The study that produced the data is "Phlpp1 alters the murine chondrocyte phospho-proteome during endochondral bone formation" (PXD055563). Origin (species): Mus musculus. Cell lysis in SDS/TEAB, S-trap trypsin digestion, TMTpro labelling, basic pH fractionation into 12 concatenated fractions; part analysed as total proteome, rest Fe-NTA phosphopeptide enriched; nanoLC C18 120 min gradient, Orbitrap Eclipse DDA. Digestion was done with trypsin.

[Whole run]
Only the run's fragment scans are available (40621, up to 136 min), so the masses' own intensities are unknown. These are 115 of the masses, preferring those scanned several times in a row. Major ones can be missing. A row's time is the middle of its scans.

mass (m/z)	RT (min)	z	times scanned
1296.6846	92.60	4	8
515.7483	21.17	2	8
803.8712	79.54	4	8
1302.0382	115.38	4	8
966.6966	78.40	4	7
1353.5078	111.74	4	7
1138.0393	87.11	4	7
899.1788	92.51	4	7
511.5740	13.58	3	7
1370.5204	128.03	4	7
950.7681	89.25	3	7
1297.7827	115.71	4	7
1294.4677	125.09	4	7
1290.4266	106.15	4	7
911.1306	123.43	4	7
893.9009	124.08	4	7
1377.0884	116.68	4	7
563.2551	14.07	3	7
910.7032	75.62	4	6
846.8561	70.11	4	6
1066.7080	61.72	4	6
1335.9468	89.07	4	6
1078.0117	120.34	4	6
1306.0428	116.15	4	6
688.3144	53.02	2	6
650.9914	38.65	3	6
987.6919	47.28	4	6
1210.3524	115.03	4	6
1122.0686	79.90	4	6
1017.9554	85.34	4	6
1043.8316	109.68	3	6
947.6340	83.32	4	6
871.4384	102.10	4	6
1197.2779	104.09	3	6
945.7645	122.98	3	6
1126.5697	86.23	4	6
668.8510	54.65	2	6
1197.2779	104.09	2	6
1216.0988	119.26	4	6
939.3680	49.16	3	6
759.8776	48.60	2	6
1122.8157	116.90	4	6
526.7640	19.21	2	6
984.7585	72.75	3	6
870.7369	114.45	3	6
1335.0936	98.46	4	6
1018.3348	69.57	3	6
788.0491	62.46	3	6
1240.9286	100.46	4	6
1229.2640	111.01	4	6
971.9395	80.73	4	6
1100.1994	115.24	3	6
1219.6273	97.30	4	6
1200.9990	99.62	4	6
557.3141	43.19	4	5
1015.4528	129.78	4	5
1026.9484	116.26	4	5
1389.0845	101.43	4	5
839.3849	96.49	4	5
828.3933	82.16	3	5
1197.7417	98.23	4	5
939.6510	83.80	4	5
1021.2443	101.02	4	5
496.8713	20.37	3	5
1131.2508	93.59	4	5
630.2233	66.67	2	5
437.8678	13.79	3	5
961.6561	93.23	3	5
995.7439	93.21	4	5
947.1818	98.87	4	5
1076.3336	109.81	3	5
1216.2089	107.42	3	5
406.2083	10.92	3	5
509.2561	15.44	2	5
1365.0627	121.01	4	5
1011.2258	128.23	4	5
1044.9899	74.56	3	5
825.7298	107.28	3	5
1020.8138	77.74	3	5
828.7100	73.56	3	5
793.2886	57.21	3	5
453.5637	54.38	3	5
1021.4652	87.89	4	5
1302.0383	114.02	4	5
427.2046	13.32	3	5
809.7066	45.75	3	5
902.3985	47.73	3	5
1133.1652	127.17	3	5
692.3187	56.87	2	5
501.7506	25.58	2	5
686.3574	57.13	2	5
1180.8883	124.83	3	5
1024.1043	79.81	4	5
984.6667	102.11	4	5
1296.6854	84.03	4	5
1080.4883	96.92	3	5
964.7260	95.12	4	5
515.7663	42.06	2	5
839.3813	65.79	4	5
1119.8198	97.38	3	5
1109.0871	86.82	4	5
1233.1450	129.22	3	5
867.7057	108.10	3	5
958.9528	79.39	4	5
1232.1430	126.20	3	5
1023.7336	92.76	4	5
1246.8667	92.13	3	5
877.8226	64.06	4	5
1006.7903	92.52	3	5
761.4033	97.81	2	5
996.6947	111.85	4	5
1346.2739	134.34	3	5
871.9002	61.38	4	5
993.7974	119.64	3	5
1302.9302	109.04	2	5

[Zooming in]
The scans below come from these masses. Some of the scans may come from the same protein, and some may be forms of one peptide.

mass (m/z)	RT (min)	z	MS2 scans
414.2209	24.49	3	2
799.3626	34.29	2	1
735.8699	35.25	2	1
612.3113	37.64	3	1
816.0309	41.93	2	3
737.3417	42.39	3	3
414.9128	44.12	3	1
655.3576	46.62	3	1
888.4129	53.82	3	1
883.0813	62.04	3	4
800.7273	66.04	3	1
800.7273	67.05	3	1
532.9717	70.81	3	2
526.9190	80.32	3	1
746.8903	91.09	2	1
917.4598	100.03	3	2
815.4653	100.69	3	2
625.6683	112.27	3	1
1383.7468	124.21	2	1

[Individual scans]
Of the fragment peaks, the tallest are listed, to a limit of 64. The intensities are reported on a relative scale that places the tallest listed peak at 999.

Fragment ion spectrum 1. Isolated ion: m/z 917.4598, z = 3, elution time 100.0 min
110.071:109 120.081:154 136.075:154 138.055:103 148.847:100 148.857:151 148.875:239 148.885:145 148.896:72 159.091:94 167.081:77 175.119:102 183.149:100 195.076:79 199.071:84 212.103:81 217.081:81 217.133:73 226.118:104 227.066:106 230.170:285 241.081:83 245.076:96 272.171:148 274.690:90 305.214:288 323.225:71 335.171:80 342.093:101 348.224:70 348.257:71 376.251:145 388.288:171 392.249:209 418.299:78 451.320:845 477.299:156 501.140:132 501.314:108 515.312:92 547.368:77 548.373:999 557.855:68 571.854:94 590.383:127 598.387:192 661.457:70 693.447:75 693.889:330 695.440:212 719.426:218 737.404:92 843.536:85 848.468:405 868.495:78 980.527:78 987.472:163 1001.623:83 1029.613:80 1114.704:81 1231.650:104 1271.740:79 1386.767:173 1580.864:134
Proposed peptide: [+304.2071]-RPTLAWLEDSSSC[+57.0215]S[+79.9663]DIPK[+304.2071] - 0.45; alternatively [+304.2071]-RPTLAWLEDSSS[+79.9663]C[+57.0215]SDIPK[+304.2071] - 0.25; alternatively [+304.2071]-RPTLAWLEDSS[+79.9663]SC[+57.0215]SDIPK[+304.2071] - 0.25
Source protein: Dual E2 ubiquitin-conjugating enzyme/E3 ubiquitin-protein ligase BIRC6 (Birc6, O88738)
Ions assigned under the best match: imm W 159.091; y2^2 274.690; cleaved tag 305.214; y1 451.320; b6^2 515.312; y2 548.373; b7^2 571.854; y3 661.457; b9^2 693.889; b10^2 737.404; b5 843.536; a6 1001.623; b6 1029.613; b8 1271.740; b9 1386.767

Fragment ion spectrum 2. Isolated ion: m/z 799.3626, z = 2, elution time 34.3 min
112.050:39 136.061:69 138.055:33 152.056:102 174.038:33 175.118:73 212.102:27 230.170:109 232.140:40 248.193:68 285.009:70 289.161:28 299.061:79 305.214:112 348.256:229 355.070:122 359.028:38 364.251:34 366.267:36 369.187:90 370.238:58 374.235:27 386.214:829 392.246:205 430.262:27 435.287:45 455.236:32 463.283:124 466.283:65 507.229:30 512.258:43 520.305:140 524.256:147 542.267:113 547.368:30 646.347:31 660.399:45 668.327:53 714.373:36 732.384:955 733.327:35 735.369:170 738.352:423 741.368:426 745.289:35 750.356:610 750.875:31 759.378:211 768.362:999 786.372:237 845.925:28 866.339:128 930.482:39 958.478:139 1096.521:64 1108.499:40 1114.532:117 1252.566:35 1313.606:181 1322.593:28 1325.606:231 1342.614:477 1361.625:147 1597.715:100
Proposed peptide: [+304.2071]-SAGPDPESS[+79.9663]PGGR - 0.95
Source protein: Zinc finger protein ZFAT (Zfat, Q7TS63)
Ions assigned: y1 175.118; PGG internal 212.102; y2 232.140; y3 289.161; cleaved tag 305.214; a1 364.251; y4-NH3 369.187; y4 386.214; b1 392.246; a2 435.287; y5-H3PO4 455.236; b2 463.283; b3 520.305; y6-H3PO4 542.267; b5-H2O 714.373; b5 732.384; y8-H3PO4 768.362; y8 866.339; a7 930.482; b7 958.478; y12-H3PO4 1108.499; b9-H3PO4 1114.532; precursor 1597.715

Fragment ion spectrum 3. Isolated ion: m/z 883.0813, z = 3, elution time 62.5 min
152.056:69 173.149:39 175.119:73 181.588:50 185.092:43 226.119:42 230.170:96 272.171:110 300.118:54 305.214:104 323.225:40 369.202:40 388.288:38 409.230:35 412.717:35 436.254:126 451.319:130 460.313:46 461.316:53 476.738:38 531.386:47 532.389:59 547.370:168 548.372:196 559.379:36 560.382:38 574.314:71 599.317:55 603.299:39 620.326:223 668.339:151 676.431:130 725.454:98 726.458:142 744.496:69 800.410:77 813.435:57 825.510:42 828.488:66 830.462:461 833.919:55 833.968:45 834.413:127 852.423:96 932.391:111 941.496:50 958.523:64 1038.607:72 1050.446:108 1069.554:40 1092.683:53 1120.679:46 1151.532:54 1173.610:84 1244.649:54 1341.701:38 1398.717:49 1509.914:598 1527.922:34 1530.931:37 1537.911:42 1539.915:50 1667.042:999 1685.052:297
Proposed peptide: [+304.2071]-MYS[+79.9663]PSPSDGPASQQPLPNHPR - 0.95
Source protein: Protein transport protein Sec16A (Sec16a, E9QAT4)
Ions assigned: y1 175.119; GPA internal 226.119; y2 272.171; PSD internal 300.118; cleaved tag 305.214; y3 409.230; b1 436.254; b2 599.317; y5-NH3 603.299; y5 620.326; b3-H3PO4 668.339; y7-NH3 813.435; y7 830.462; b5-H3PO4 852.423; b5-H2O 932.391; y8-NH3 941.496; y8 958.523; y9-NH3 1069.554; b8-H3PO4 1151.532; y10 1173.610; y11 1244.649; y12 1341.701; y13 1398.717

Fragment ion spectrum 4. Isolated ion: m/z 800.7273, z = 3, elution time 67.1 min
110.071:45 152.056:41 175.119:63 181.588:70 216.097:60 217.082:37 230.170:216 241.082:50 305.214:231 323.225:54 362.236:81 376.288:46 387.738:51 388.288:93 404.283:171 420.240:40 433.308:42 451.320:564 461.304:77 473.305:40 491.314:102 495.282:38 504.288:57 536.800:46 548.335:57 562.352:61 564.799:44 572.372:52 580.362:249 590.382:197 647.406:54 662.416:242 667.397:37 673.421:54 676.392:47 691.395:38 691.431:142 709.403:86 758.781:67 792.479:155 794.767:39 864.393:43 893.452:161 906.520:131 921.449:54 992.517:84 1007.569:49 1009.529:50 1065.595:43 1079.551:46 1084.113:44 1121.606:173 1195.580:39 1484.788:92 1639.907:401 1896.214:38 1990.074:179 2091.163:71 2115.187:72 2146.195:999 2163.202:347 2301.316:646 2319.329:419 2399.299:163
Proposed peptide: [+304.2071]-VSVTTNTTDSVS[+79.9663]DEEK[+304.2071] - 0.98
Source protein: Dual E2 ubiquitin-conjugating enzyme/E3 ubiquitin-protein ligase BIRC6 (Birc6, O88738)
Ions assigned: cleaved tag 305.214; a1 376.288; b1 404.283; y1-H2O 433.308; y1 451.320; b2-H2O 473.305; b2 491.314; y2-H2O 562.352; b3-H2O 572.372; y2 580.362; b3 590.382; b4-H2O 673.421; y3-H2O 691.395; b4 691.431; y3 709.403; b5 792.479; y5-H3PO4 893.452; b6 906.520; y6-H3PO4 992.517; b7 1007.569; y7-H3PO4 1079.551

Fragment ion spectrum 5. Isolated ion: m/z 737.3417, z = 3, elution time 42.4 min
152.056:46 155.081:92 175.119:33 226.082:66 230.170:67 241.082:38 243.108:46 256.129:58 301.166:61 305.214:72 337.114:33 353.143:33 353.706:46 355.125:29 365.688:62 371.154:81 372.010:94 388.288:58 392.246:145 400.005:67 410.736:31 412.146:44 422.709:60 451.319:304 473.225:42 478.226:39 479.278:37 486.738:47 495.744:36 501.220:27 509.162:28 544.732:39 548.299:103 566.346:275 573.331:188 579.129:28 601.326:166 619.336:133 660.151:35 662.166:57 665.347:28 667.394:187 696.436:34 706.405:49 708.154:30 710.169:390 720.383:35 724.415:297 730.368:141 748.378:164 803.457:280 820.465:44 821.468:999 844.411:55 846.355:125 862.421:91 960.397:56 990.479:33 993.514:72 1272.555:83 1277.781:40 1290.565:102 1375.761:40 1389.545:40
Proposed peptide: [+304.2071]-SSS[+79.9663]AENQEGDPGTDK[+304.2071] - 0.95
Source protein: Histone-lysine N-methyltransferase NSD2 (Nsd2, Q8BVE8)
Ions assigned: PG internal 155.081; NQ internal 243.108; PGT internal 256.129; cleaved tag 305.214; y4-H2O^2 353.706; DPGT internal 371.154; b1 392.246; y1 451.319; b2 479.278; b3-H3PO4 548.299; y2 566.346; b4-H3PO4 619.336; y3 667.394; y4-H2O 706.405; y4 724.415; b5-H3PO4 748.378; y5-H2O 803.457; y5 821.468; b5 846.355; b6-H3PO4 862.421; b6 960.397; b7-H3PO4 990.479; y7 993.514; b10 1389.545

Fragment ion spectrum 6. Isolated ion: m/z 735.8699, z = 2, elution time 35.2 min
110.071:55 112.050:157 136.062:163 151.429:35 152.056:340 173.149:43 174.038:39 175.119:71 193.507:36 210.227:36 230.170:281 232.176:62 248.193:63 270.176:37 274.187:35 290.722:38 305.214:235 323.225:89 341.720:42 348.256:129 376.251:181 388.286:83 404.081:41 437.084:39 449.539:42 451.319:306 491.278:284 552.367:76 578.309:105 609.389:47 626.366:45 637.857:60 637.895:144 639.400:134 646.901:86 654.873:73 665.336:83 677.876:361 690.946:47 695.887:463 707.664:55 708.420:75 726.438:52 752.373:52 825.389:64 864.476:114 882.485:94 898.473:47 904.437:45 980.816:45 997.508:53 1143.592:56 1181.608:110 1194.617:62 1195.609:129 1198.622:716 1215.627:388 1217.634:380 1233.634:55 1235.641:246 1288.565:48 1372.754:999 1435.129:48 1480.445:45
Proposed peptide: [+304.2071]-ADSSS[+79.9663]STK[+304.2071] - 0.65; alternatively [+304.2071]-ADSS[+79.9663]SSTK[+304.2071] - 0.25; alternatively [+304.2071]-ADSSSS[+79.9663]TK[+304.2071] - 0.10
Source protein: Histone-lysine N-methyltransferase NSD2 (Nsd2, Q8BVE8)
Ions assigned under the best match: cleaved tag 305.214; a1 348.256; b1 376.251; y1 451.319; b2 491.278; y2 552.367; b3 578.309; y3 639.400; b4 665.336; y4-H3PO4 708.420; y6-H3PO4 882.485; y7-H3PO4 997.508

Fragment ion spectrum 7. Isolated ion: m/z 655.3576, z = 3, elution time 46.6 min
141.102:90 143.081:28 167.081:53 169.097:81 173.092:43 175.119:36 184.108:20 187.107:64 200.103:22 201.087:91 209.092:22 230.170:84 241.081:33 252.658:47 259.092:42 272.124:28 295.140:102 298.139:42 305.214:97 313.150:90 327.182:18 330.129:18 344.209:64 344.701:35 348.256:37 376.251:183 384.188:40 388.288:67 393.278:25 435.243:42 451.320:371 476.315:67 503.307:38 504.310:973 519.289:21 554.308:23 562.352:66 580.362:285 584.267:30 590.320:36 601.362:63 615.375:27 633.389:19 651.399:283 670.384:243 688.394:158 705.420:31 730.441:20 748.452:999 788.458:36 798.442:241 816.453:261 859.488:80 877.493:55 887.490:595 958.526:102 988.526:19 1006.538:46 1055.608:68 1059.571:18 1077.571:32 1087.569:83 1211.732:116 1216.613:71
Proposed peptide: [+304.2071]-AQPSQAAEEPAEK[+304.2071] - 0.99
Source protein: Proteasome subunit alpha type-1 (Psma1, Q9R1P4)
Ions assigned: PA-CO internal 141.102; AA internal 143.081; PA internal 169.097; AE-CO internal 173.092; QA internal 200.103; AE internal 201.087; EE-H2O internal 241.081; EE internal 259.092; AAE internal 272.124; QPS-H2O internal 295.140; EPA internal 298.139; cleaved tag 305.214; QPS internal 313.150; AEE internal 330.129; a1 348.256; b1 376.251; PSQA internal 384.188; y1 451.320; a2 476.315; b2 504.310; y2-H2O 562.352; y2 580.362; PSQAAE internal 584.267; b3 601.362; y3-H2O 633.389; y3 651.399; b4-H2O 670.384; b4 688.394; y4-H2O 730.441; y4 748.452; a5 788.458; b5-H2O 798.442; b5 816.453; y5-H2O 859.488; y5 877.493; b6 887.490; b7 958.526; y6-H2O 988.526; y6 1006.538; y7-H2O 1059.571; y7 1077.571; b8 1087.569; b9 1216.613

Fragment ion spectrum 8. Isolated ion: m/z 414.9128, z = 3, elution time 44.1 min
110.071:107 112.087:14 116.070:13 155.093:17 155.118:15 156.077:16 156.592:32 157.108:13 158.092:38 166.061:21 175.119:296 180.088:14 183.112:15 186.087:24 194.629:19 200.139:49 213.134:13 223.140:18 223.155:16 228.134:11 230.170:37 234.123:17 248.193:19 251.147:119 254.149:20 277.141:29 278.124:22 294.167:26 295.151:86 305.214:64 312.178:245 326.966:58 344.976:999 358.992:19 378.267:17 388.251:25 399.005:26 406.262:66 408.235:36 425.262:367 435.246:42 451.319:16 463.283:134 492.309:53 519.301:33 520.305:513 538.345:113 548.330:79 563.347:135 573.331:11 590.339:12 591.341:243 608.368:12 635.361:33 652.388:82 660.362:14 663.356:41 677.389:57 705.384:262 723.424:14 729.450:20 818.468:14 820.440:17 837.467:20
Proposed peptide: [+304.2071]-REVEIHR - 0.55
Source protein: Transmembrane protein 79 (Tmem79, Q9D709), if the peptide is right
Ions assigned: imm H 110.071; imm R-NH3 112.087; y2^2 156.592; y1-H2O 157.108; y1-NH3 158.092; y1 175.119; y3^2 213.134; y2-H2O 294.167; y2-NH3 295.151; cleaved tag 305.214; y2 312.178; y3-NH3 408.235; y3 425.262; b2-NH3 573.331; y5-H2O 635.361; b4 818.468

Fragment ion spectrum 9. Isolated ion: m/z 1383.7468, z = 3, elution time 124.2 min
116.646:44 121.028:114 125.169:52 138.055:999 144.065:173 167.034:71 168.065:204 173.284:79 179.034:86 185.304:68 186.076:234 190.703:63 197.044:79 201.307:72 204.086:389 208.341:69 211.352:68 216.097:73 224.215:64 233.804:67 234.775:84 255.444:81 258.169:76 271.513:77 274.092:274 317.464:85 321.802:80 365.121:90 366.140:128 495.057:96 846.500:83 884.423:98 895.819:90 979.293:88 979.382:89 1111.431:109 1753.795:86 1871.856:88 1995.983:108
Proposed peptide: not identified

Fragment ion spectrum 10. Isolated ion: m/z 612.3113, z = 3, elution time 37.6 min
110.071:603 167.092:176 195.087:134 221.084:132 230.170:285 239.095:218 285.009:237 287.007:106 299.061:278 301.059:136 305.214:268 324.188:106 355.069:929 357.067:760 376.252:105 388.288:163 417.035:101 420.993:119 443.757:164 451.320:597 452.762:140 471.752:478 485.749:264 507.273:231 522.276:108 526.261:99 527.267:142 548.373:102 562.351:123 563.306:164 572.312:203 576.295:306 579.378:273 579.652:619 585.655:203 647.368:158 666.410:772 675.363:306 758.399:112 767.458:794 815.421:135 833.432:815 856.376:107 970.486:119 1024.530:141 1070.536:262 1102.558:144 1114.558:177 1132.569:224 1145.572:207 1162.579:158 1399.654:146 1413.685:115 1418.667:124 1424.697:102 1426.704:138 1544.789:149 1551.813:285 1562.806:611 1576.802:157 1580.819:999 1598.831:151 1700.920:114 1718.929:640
Proposed peptide: [+304.2071]-SDS[+79.9663]VTGHTSQK[+304.2071] - 0.95
Source protein: Dual E2 ubiquitin-conjugating enzyme/E3 ubiquitin-protein ligase BIRC6 (Birc6, O88738)
Ions assigned: imm H 110.071; cleaved tag 305.214; y5-H2O^2 443.757; y1 451.320; y5^2 452.762; b7-H3PO4^2 485.749; b2 507.273; y2-NH3 562.351; b3-H3PO4 576.295; y2 579.378; precursor-H3PO4^3 579.652; y3 666.410; b4-H3PO4 675.363; y4 767.458; b6-H3PO4 833.432; b5-H2O 856.376; b7-H3PO4 970.486

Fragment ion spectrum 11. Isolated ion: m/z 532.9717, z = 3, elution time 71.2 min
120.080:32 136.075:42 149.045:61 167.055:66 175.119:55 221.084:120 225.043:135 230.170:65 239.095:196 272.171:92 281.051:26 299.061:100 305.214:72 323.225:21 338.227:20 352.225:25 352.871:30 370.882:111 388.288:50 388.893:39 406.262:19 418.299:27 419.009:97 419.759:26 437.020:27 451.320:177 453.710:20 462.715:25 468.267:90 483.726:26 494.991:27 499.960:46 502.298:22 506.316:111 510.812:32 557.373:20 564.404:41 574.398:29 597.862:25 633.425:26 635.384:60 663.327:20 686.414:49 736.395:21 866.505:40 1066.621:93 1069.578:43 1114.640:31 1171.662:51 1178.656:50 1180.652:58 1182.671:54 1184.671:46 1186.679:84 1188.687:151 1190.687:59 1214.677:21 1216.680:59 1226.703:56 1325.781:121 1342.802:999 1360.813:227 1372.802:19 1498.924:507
Proposed peptide: [+304.2071]-LREYS[+79.9663]LK[+304.2071] - 0.90
Source protein: Death-associated protein kinase 3 (Dapk3, O54784)
Ions assigned: imm Y 136.075; cleaved tag 305.214; b3^2 352.225; b1 418.299; y1 451.320; b5-H3PO4^2 468.267; b2-NH3 557.373; y2 564.404; b2 574.398; y3-H3PO4 633.425; b3-NH3 686.414; b4 866.505

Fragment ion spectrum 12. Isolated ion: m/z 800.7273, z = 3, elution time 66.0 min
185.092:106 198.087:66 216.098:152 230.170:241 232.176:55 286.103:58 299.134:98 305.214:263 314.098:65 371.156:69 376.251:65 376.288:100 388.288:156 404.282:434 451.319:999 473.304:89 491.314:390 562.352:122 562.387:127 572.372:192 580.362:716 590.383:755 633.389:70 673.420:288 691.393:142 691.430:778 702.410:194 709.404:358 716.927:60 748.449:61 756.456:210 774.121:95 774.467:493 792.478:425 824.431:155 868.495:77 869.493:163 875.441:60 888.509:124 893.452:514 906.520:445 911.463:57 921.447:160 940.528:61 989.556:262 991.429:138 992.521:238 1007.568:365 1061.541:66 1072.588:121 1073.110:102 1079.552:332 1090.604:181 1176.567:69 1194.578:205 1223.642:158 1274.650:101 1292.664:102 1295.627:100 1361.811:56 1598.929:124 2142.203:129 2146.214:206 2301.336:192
The same precursor as scan 4. Shared peaks include scan 4's b3, b4, b5, b6, b7, y1, y2 and y3.
Proposed peptide: [+304.2071]-VSVTTNTTDSVS[+79.9663]DEEK[+304.2071] - 0.98
Source protein: Dual E2 ubiquitin-conjugating enzyme/E3 ubiquitin-protein ligase BIRC6 (Birc6, O88738)
Ions assigned: TN-H2O internal 198.087; TN internal 216.098; cleaved tag 305.214; a1 376.288; b1 404.282; y1 451.319; b2-H2O 473.304; b2 491.314; y2-H2O 562.352; a3 562.387; b3-H2O 572.372; y2 580.362; b3 590.383; b4-H2O 673.420; y3-H2O 691.393; b4 691.430; y3 709.404; b5-H2O 774.467; b5 792.478; y4 824.431; b6-H2O 888.509; y5-H3PO4 893.452; b6 906.520; b7-H2O 989.556; y5 991.429; y6-H3PO4 992.521; b7 1007.568; y7-H3PO4 1079.552; b8-H2O 1090.604; y8-H3PO4 1194.578; b9 1223.642; b10-H2O 1292.664; y9-H3PO4 1295.627

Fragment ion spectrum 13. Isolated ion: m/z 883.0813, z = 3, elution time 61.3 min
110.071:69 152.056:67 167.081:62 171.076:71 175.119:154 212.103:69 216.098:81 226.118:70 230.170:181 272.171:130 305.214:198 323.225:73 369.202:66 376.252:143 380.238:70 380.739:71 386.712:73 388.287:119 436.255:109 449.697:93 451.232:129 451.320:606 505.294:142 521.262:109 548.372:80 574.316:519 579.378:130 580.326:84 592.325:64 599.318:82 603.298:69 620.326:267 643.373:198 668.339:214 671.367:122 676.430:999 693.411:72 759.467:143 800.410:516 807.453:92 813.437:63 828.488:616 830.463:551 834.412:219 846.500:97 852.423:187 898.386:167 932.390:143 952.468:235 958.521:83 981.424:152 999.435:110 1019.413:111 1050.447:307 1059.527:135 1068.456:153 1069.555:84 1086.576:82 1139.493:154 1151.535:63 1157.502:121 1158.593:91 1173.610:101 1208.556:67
The same precursor as scan 3. Shared peaks include that scan's b1, b2, y1, y2, y5, y7, y8 and y10.
Proposed peptide: [+304.2071]-MYS[+79.9663]PSPSDGPASQQPLPNHPR - 0.95
Source protein: Protein transport protein Sec16A (Sec16a, E9QAT4)
Ions assigned: imm H 110.071; y1 175.119; GPA internal 226.118; y2 272.171; cleaved tag 305.214; b1 436.255; b2 599.318; y5-NH3 603.298; y5 620.326; b3-H3PO4 668.339; y7-NH3 813.437; y7 830.463; b5-H3PO4 852.423; b5-H2O 932.390; y8 958.521; y9-NH3 1069.555; y9 1086.576; b8-H3PO4 1151.535; y10 1173.610; b9-H3PO4 1208.556

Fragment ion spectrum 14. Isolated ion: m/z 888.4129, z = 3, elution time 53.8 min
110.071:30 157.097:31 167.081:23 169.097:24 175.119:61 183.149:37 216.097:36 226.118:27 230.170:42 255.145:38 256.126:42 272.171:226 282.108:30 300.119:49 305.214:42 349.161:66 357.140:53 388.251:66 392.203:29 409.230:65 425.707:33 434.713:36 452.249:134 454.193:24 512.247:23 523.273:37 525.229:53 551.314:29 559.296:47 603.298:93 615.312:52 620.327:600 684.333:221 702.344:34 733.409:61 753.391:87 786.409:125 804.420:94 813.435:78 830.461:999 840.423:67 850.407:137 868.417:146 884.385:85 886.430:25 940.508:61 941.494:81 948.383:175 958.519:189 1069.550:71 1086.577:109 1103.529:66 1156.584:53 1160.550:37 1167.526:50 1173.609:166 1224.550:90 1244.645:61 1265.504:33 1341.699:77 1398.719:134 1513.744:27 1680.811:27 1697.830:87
Compared with scan 3, this peptide measures about 15.99 Da heavier. Shared peaks include scan 3's y3, y5, y7, y8, y10, y11, y12 and y13. Moved by the same mass: scan 3's b1 to 452.249, b2 to 615.312.
Proposed peptide: [+304.2071]-M[+15.9949]YS[+79.9663]PSPSDGPASQQPLPNHPR - 0.55; alternatively [+304.2071]-M[+15.9949]YSPS[+79.9663]PSDGPASQQPLPNHPR - 0.40
Source protein: Protein transport protein Sec16A (Sec16a, E9QAT4)
Ions assigned under the best match: imm H 110.071; PA internal 169.097; y1 175.119; SQ internal 216.097; QP internal 226.118; y2-NH3 255.145; y2 272.171; PSD-H2O internal 282.108; PSD internal 300.119; cleaved tag 305.214; PNH internal 349.161; PSDG internal 357.140; y3-NH3 392.203; y3 409.230; b1 452.249; PSDGP internal 454.193; PASQQ internal 512.247; y4 523.273; PSDGPA internal 525.229; b2-CH4SO 551.314; PLPNH internal 559.296; y5-NH3 603.298; b2 615.312; y5 620.327; b3-H3PO4 684.333; y6 733.409; y7-NH3 813.435; y7 830.461; b5-H3PO4 868.417; y8-NH3 941.494; b5-H2O 948.383; y8 958.519; y9-NH3 1069.550; y9 1086.577; y10-NH3 1156.584; b8-H3PO4 1167.526; y10 1173.609; b9-H3PO4 1224.550; y11 1244.645; b8 1265.504; y12 1341.699; y13 1398.719; y14 1513.744; y16-NH3 1680.811; y16 1697.830

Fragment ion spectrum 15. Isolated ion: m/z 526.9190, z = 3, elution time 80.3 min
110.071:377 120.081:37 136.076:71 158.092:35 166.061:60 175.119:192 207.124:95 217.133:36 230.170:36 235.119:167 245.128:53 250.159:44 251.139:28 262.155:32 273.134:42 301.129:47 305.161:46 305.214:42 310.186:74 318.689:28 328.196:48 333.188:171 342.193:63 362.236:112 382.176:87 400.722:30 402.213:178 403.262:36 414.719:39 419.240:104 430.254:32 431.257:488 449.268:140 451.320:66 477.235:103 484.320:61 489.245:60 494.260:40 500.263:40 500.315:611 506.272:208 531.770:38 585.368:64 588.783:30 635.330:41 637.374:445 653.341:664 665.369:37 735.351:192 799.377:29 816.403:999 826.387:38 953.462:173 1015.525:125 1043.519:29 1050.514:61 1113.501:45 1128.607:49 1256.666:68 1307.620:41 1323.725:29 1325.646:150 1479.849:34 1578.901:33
Proposed peptide: [+304.2071]-GS[+79.9663]PHYFSPFR - 0.99
Source protein: Serine/arginine-rich splicing factor 9 (Srsf9, Q9D0B0)
Ions assigned: imm H 110.071; imm F 120.081; imm Y 136.076; y1-NH3 158.092; y1 175.119; PH-CO internal 207.124; PH internal 235.119; y4-NH3^2 245.128; HY-CO internal 273.134; HY internal 301.129; y2-NH3 305.161; cleaved tag 305.214; b4-H3PO4^2 333.188; b1 362.236; b4^2 382.176; y3-NH3 402.213; b5-H3PO4^2 414.719; y3 419.240; b2-H3PO4 431.257; y7^2 477.235; y4-NH3 489.245; precursor-H3PO4^3 494.260; y4 506.272; b7-H3PO4^2 531.770; y5-H2O 635.330; y5 653.341; b4-H3PO4 665.369; y6-NH3 799.377; y6 816.403; y7 953.462; y8 1050.514

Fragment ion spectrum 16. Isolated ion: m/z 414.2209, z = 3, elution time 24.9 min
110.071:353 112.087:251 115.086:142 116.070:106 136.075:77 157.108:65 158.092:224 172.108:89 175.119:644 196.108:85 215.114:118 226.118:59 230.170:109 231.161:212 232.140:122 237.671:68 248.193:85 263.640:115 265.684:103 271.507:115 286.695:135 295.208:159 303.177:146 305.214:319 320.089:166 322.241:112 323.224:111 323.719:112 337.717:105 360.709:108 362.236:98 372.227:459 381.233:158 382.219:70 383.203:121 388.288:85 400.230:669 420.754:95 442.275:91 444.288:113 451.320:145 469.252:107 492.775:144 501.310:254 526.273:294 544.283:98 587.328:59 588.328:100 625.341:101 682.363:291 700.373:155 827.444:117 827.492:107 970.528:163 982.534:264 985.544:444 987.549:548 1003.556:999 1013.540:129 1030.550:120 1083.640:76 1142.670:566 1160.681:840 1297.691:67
Proposed peptide: [+304.2071]-RGVGS[+79.9663]PAGR - 0.99
Source protein: Histone-lysine N-methyltransferase NSD2 (Nsd2, Q8BVE8)
Ions assigned: imm R-NH3 112.087; y1-H2O 157.108; y1-NH3 158.092; y1 175.119; y2-NH3 215.114; PAG internal 226.118; b1^2 231.161; y2 232.140; y6-H3PO4^2 263.640; y3 303.177; cleaved tag 305.214; b4^2 337.717; b5-H3PO4^2 372.227; y4-H2O 382.219; y4-NH3 383.203; y4 400.230; b6-H3PO4^2 420.754; y5-H3PO4 469.252; b2-NH3 501.310; y6-H3PO4 526.273; y7-H3PO4 625.341; y8-H3PO4 682.363

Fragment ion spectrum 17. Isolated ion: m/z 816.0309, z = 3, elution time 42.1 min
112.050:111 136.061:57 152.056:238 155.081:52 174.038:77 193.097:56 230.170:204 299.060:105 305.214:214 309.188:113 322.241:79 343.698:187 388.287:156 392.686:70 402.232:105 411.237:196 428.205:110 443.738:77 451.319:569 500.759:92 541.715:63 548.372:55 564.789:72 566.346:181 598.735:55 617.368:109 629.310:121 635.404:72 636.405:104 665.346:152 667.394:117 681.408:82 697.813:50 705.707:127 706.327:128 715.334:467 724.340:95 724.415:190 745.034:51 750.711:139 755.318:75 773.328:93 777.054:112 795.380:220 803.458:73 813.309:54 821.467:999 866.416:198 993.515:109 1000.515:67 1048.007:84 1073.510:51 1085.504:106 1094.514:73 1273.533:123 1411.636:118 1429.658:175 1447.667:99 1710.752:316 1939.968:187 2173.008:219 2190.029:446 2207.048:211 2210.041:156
Against scan 5, this peptide measures about 236.07 Da heavier. Shared peaks include that scan's y1, y2, y3, y4, y5 and y7.
Proposed peptide: [+304.2071]-RSS[+79.9663]S[+79.9663]AENQEGDPGTDK[+304.2071] - 0.60; alternatively [+304.2071]-RS[+79.9663]SS[+79.9663]AENQEGDPGTDK[+304.2071] - 0.40
Source protein: Histone-lysine N-methyltransferase NSD2 (Nsd2, Q8BVE8)
Ions assigned under the best match: cleaved tag 305.214; b3-H3PO4^2 309.188; b4-H3PO4^2 392.686; y5-H2O^2 402.232; y5^2 411.237; b5-H3PO4^2 428.205; y1 451.319; b6^2 541.715; y2 566.346; b7^2 598.735; b3-H3PO4 617.368; y3 667.394; y4 724.415; y5-H2O 803.458; b11^2 813.309; y5 821.467; y7 993.515

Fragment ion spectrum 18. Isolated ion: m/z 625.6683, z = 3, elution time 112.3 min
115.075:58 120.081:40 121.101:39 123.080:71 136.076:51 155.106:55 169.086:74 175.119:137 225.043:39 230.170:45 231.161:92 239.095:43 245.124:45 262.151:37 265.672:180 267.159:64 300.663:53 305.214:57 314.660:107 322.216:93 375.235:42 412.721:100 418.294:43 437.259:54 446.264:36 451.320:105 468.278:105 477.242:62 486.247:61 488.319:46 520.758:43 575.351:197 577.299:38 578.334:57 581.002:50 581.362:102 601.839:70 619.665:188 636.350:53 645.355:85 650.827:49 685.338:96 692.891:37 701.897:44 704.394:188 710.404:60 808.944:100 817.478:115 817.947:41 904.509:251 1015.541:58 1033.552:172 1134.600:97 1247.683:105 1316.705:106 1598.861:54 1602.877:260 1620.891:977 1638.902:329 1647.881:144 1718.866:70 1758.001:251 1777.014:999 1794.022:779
Proposed peptide: [+304.2071]-RS[+79.9663]LTESLESILSR - 0.99
Source protein: TBC1 domain family member 1 (Tbc1d1, Q60949)
Ions assigned: y1 175.119; b1^2 231.161; y2-NH3 245.124; y2 262.151; b2-H3PO4^2 265.672; cleaved tag 305.214; b2^2 314.660; b3-H3PO4^2 322.216; y3 375.235; b4-H2O^2 412.721; b5-H3PO4^2 437.259; b5-H2O^2 477.242; b5^2 486.247; y4 488.319; b6-H2O^2 520.758; y5 575.351; b7-H2O^2 577.299; b8-H3PO4^2 601.839; precursor-H2O^3 619.665; b9-H3PO4^2 645.355; b8^2 650.827; b9-H2O^2 685.338; b10-H3PO4^2 701.897; y6 704.394; y7 817.478; y8 904.509; y9-H2O 1015.541; y9 1033.552; y10 1134.600; y11 1247.683; y12-H3PO4 1316.705

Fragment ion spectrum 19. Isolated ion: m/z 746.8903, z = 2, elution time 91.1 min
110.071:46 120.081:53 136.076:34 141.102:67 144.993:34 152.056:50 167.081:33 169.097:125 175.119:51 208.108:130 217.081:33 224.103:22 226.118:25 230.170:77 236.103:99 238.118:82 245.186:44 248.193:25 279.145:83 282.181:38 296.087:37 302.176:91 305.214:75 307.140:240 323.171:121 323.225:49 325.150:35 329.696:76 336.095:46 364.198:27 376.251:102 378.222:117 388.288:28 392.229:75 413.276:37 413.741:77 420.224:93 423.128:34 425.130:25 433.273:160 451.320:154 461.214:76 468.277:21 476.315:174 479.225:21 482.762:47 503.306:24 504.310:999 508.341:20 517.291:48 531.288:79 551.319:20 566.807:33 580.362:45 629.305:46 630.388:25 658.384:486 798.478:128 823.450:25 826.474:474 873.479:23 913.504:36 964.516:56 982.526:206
Proposed peptide: [+304.2071]-AGAPGPASS[+79.9663]PALL - 0.99
Source protein: E3 ubiquitin-protein ligase RNF169 (Rnf169, E9Q7F2)
Ions assigned: AP-CO internal 141.102; AP internal 169.097; GAP internal 226.118; y2 245.186; PAL internal 282.181; cleaved tag 305.214; APGP internal 323.171; S[+79.9663]PA internal 336.095; b1 376.251; y4 413.276; PASS[+79.9663] internal 423.128; b2 433.273; a3 476.315; b3 504.310; a5 630.388; b5 658.384; a7 798.478; b7 826.474; b8 913.504; b9-H3PO4 982.526

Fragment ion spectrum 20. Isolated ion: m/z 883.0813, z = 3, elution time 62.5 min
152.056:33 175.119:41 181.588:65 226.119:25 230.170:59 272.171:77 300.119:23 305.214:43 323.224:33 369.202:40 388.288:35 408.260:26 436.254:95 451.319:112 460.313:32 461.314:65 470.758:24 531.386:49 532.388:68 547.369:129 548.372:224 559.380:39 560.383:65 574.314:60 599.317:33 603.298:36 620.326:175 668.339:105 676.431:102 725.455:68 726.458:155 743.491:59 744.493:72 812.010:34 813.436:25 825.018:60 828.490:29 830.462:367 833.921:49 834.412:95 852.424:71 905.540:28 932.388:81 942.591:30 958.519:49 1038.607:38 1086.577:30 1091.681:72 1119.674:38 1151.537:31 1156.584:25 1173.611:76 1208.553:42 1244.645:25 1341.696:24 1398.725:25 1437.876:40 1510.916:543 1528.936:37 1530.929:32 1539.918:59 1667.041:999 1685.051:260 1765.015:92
Same precursor as scan 3 and at about the same time. The peaks in common include that scan's y2, y5, y7, y8, y10, y11, y12 and y13.
Proposed peptide: [+304.2071]-MYS[+79.9663]PSPSDGPASQQPLPNHPR - 0.95
Source protein: Protein transport protein Sec16A (Sec16a, E9QAT4)
Ions assigned: y1 175.119; GPA internal 226.119; y2 272.171; PSD internal 300.119; cleaved tag 305.214; a1 408.260; b1 436.254; b2 599.317; y5-NH3 603.298; y5 620.326; b3-H3PO4 668.339; y7-NH3 813.436; y7 830.462; b5-H3PO4 852.424; b5-H2O 932.388; y8 958.519; y9 1086.577; b8-H3PO4 1151.537; y10-NH3 1156.584; y10 1173.611; b9-H3PO4 1208.553; y11 1244.645; y12 1341.696; y13 1398.725

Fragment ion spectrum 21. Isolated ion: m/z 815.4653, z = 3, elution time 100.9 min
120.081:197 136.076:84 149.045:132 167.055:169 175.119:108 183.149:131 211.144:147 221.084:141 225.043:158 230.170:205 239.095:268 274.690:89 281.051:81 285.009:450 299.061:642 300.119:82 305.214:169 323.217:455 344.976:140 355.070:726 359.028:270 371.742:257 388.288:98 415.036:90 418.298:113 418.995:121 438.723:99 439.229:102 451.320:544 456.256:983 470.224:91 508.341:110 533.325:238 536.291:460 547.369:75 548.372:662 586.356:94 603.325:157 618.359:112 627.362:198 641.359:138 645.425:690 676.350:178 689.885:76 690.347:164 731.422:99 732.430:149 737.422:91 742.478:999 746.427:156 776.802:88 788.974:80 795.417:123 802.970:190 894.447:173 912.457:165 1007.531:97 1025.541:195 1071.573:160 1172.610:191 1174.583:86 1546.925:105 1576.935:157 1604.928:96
Proposed peptide: [+304.2071]-LDERPSS[+79.9663]PIPLLPPPK[+304.2071] - 0.85; alternatively [+304.2071]-LDERPS[+79.9663]SPIPLLPPPK[+304.2071] - 0.15
Source protein: Histone-lysine N-methyltransferase SETD1A (Setd1a, E9PYH6)
Ions assigned under the best match: y2^2 274.690; cleaved tag 305.214; y3^2 323.217; y4^2 371.742; b1 418.298; y1 451.320; b2 533.325; b7-H3PO4^2 536.291; y2 548.372; b9-H3PO4^2 641.359; y3 645.425; b10-H3PO4^2 689.885; b9^2 690.347; y4 742.478; b11-H3PO4^2 746.427; b11^2 795.417; b12-H3PO4^2 802.970; b7-H3PO4 1071.573; b12-H3PO4 1604.928

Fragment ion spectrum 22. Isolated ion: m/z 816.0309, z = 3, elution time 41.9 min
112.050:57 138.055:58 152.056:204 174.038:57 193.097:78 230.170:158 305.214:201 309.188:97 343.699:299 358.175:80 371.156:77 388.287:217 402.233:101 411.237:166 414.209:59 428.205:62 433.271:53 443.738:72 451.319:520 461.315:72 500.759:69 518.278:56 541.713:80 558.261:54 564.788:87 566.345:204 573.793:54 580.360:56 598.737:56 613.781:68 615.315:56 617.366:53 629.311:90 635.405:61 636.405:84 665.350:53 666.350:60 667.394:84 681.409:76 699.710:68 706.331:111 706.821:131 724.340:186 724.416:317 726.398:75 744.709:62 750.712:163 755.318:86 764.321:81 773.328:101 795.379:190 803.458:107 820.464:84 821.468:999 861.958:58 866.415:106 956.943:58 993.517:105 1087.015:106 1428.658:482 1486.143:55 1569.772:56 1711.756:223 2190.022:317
Compared with scan 5, the neutral mass is about 236.07 Da heavier. Recurring here: scan 5's y1, y2, y3, y4, y5 and y7.
Proposed peptide: [+304.2071]-RSS[+79.9663]S[+79.9663]AENQEGDPGTDK[+304.2071] - 0.60; alternatively [+304.2071]-RS[+79.9663]SS[+79.9663]AENQEGDPGTDK[+304.2071] - 0.35
Source protein: Histone-lysine N-methyltransferase NSD2 (Nsd2, Q8BVE8)
Ions assigned under the best match: cleaved tag 305.214; b3-H3PO4^2 309.188; b3^2 358.175; DPGT internal 371.156; y5-H2O^2 402.233; y5^2 411.237; b5-H3PO4^2 428.205; y1 451.319; b1 461.315; b6^2 541.713; y2 566.345; b7^2 598.737; b8-H3PO4^2 613.781; b3-H3PO4 617.366; y3 667.394; y4 724.416; b11-H3PO4^2 764.321; y5-H2O 803.458; y5 821.468; y7 993.517

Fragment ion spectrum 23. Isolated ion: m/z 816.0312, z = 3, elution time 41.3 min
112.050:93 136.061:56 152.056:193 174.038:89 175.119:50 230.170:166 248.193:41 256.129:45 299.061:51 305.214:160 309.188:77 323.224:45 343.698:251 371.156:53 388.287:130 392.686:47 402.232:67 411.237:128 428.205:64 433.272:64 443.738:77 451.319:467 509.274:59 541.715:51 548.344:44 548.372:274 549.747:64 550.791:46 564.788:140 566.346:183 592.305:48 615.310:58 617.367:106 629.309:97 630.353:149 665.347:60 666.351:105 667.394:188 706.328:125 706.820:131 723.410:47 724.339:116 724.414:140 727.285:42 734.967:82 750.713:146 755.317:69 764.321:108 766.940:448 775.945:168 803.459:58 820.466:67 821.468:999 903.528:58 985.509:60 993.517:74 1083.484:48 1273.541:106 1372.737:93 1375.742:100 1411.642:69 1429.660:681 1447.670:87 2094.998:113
Relative to scan 5, this peptide measures about 236.07 Da heavier. Recurring here: that scan's y1, y2, y3, y4, y5 and y7.
Proposed peptide: [+304.2071]-RSS[+79.9663]S[+79.9663]AENQEGDPGTDK[+304.2071] - 0.85; alternatively [+304.2071]-RS[+79.9663]SS[+79.9663]AENQEGDPGTDK[+304.2071] - 0.10
Source protein: Histone-lysine N-methyltransferase NSD2 (Nsd2, Q8BVE8)
Ions assigned under the best match: PGT internal 256.129; cleaved tag 305.214; b3-H3PO4^2 309.188; DPGT internal 371.156; b4-H3PO4^2 392.686; y5-H2O^2 402.232; y5^2 411.237; b5-H3PO4^2 428.205; y1 451.319; b6^2 541.715; b2 548.344; b7-H3PO4^2 549.747; y2 566.346; b3-H3PO4 617.367; y3 667.394; y4 724.414; b9^2 727.285; b11-H3PO4^2 764.321; y5-H2O 803.459; y5 821.468; y7 993.517

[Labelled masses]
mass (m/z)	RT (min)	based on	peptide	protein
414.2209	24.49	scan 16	[+304.2071]-RGVGS[+79.9663]PAGR	Nsd2
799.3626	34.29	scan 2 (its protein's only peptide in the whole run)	[+304.2071]-SAGPDPESS[+79.9663]PGGR	Zfat (rests on one peptide)
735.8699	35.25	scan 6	[+304.2071]-ADSSS[+79.9663]STK[+304.2071] (site uncertain)	Nsd2
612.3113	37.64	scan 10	[+304.2071]-SDS[+79.9663]VTGHTSQK[+304.2071]	Birc6
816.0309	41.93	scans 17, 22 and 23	[+304.2071]-RSS[+79.9663]S[+79.9663]AENQEGDPGTDK[+304.2071] (site uncertain)	Nsd2
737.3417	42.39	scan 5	[+304.2071]-SSS[+79.9663]AENQEGDPGTDK[+304.2071]	Nsd2
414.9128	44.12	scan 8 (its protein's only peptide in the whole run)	[+304.2071]-REVEIHR (uncertain)	Tmem79, if the peptide is right (rests on one peptide)
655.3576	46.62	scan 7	[+304.2071]-AQPSQAAEEPAEK[+304.2071]	Psma1
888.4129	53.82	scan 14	[+304.2071]-M[+15.9949]YS[+79.9663]PSPSDGPASQQPLPNHPR (site uncertain)	Sec16a
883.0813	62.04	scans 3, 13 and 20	[+304.2071]-MYS[+79.9663]PSPSDGPASQQPLPNHPR	Sec16a
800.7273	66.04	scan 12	[+304.2071]-VSVTTNTTDSVS[+79.9663]DEEK[+304.2071]	Birc6
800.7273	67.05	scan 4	[+304.2071]-VSVTTNTTDSVS[+79.9663]DEEK[+304.2071]	Birc6
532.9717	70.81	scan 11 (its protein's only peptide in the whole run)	[+304.2071]-LREYS[+79.9663]LK[+304.2071]	Dapk3 (rests on one peptide)
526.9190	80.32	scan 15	[+304.2071]-GS[+79.9663]PHYFSPFR	Srsf9
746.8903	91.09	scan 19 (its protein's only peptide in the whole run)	[+304.2071]-AGAPGPASS[+79.9663]PALL	Rnf169 (rests on one peptide)
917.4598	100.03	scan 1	[+304.2071]-RPTLAWLEDSSSC[+57.0215]S[+79.9663]DIPK[+304.2071] (site uncertain)	Birc6
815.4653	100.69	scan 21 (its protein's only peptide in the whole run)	[+304.2071]-LDERPSS[+79.9663]PIPLLPPPK[+304.2071] (site uncertain)	Setd1a (rests on one peptide)
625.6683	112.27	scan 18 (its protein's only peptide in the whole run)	[+304.2071]-RS[+79.9663]LTESLESILSR	Tbc1d1 (rests on one peptide)
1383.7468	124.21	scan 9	unknown	-

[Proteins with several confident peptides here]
- Scans 1, 4, 10 and 12: 3 peptides of Dual E2 ubiquitin-conjugating enzyme/E3 ubiquitin-protein ligase BIRC6 (Birc6, O88738). These scans cover residues 454-471, 491-501 and 2967-2982 of its 4882 residues.
- Scans 5, 6, 16, 17, 22 and 23: 4 peptides of Histone-lysine N-methyltransferase NSD2 (Nsd2, Q8BVE8). These scans cover residues 405-420, 433-441 and 1330-1337 of its 1365 residues.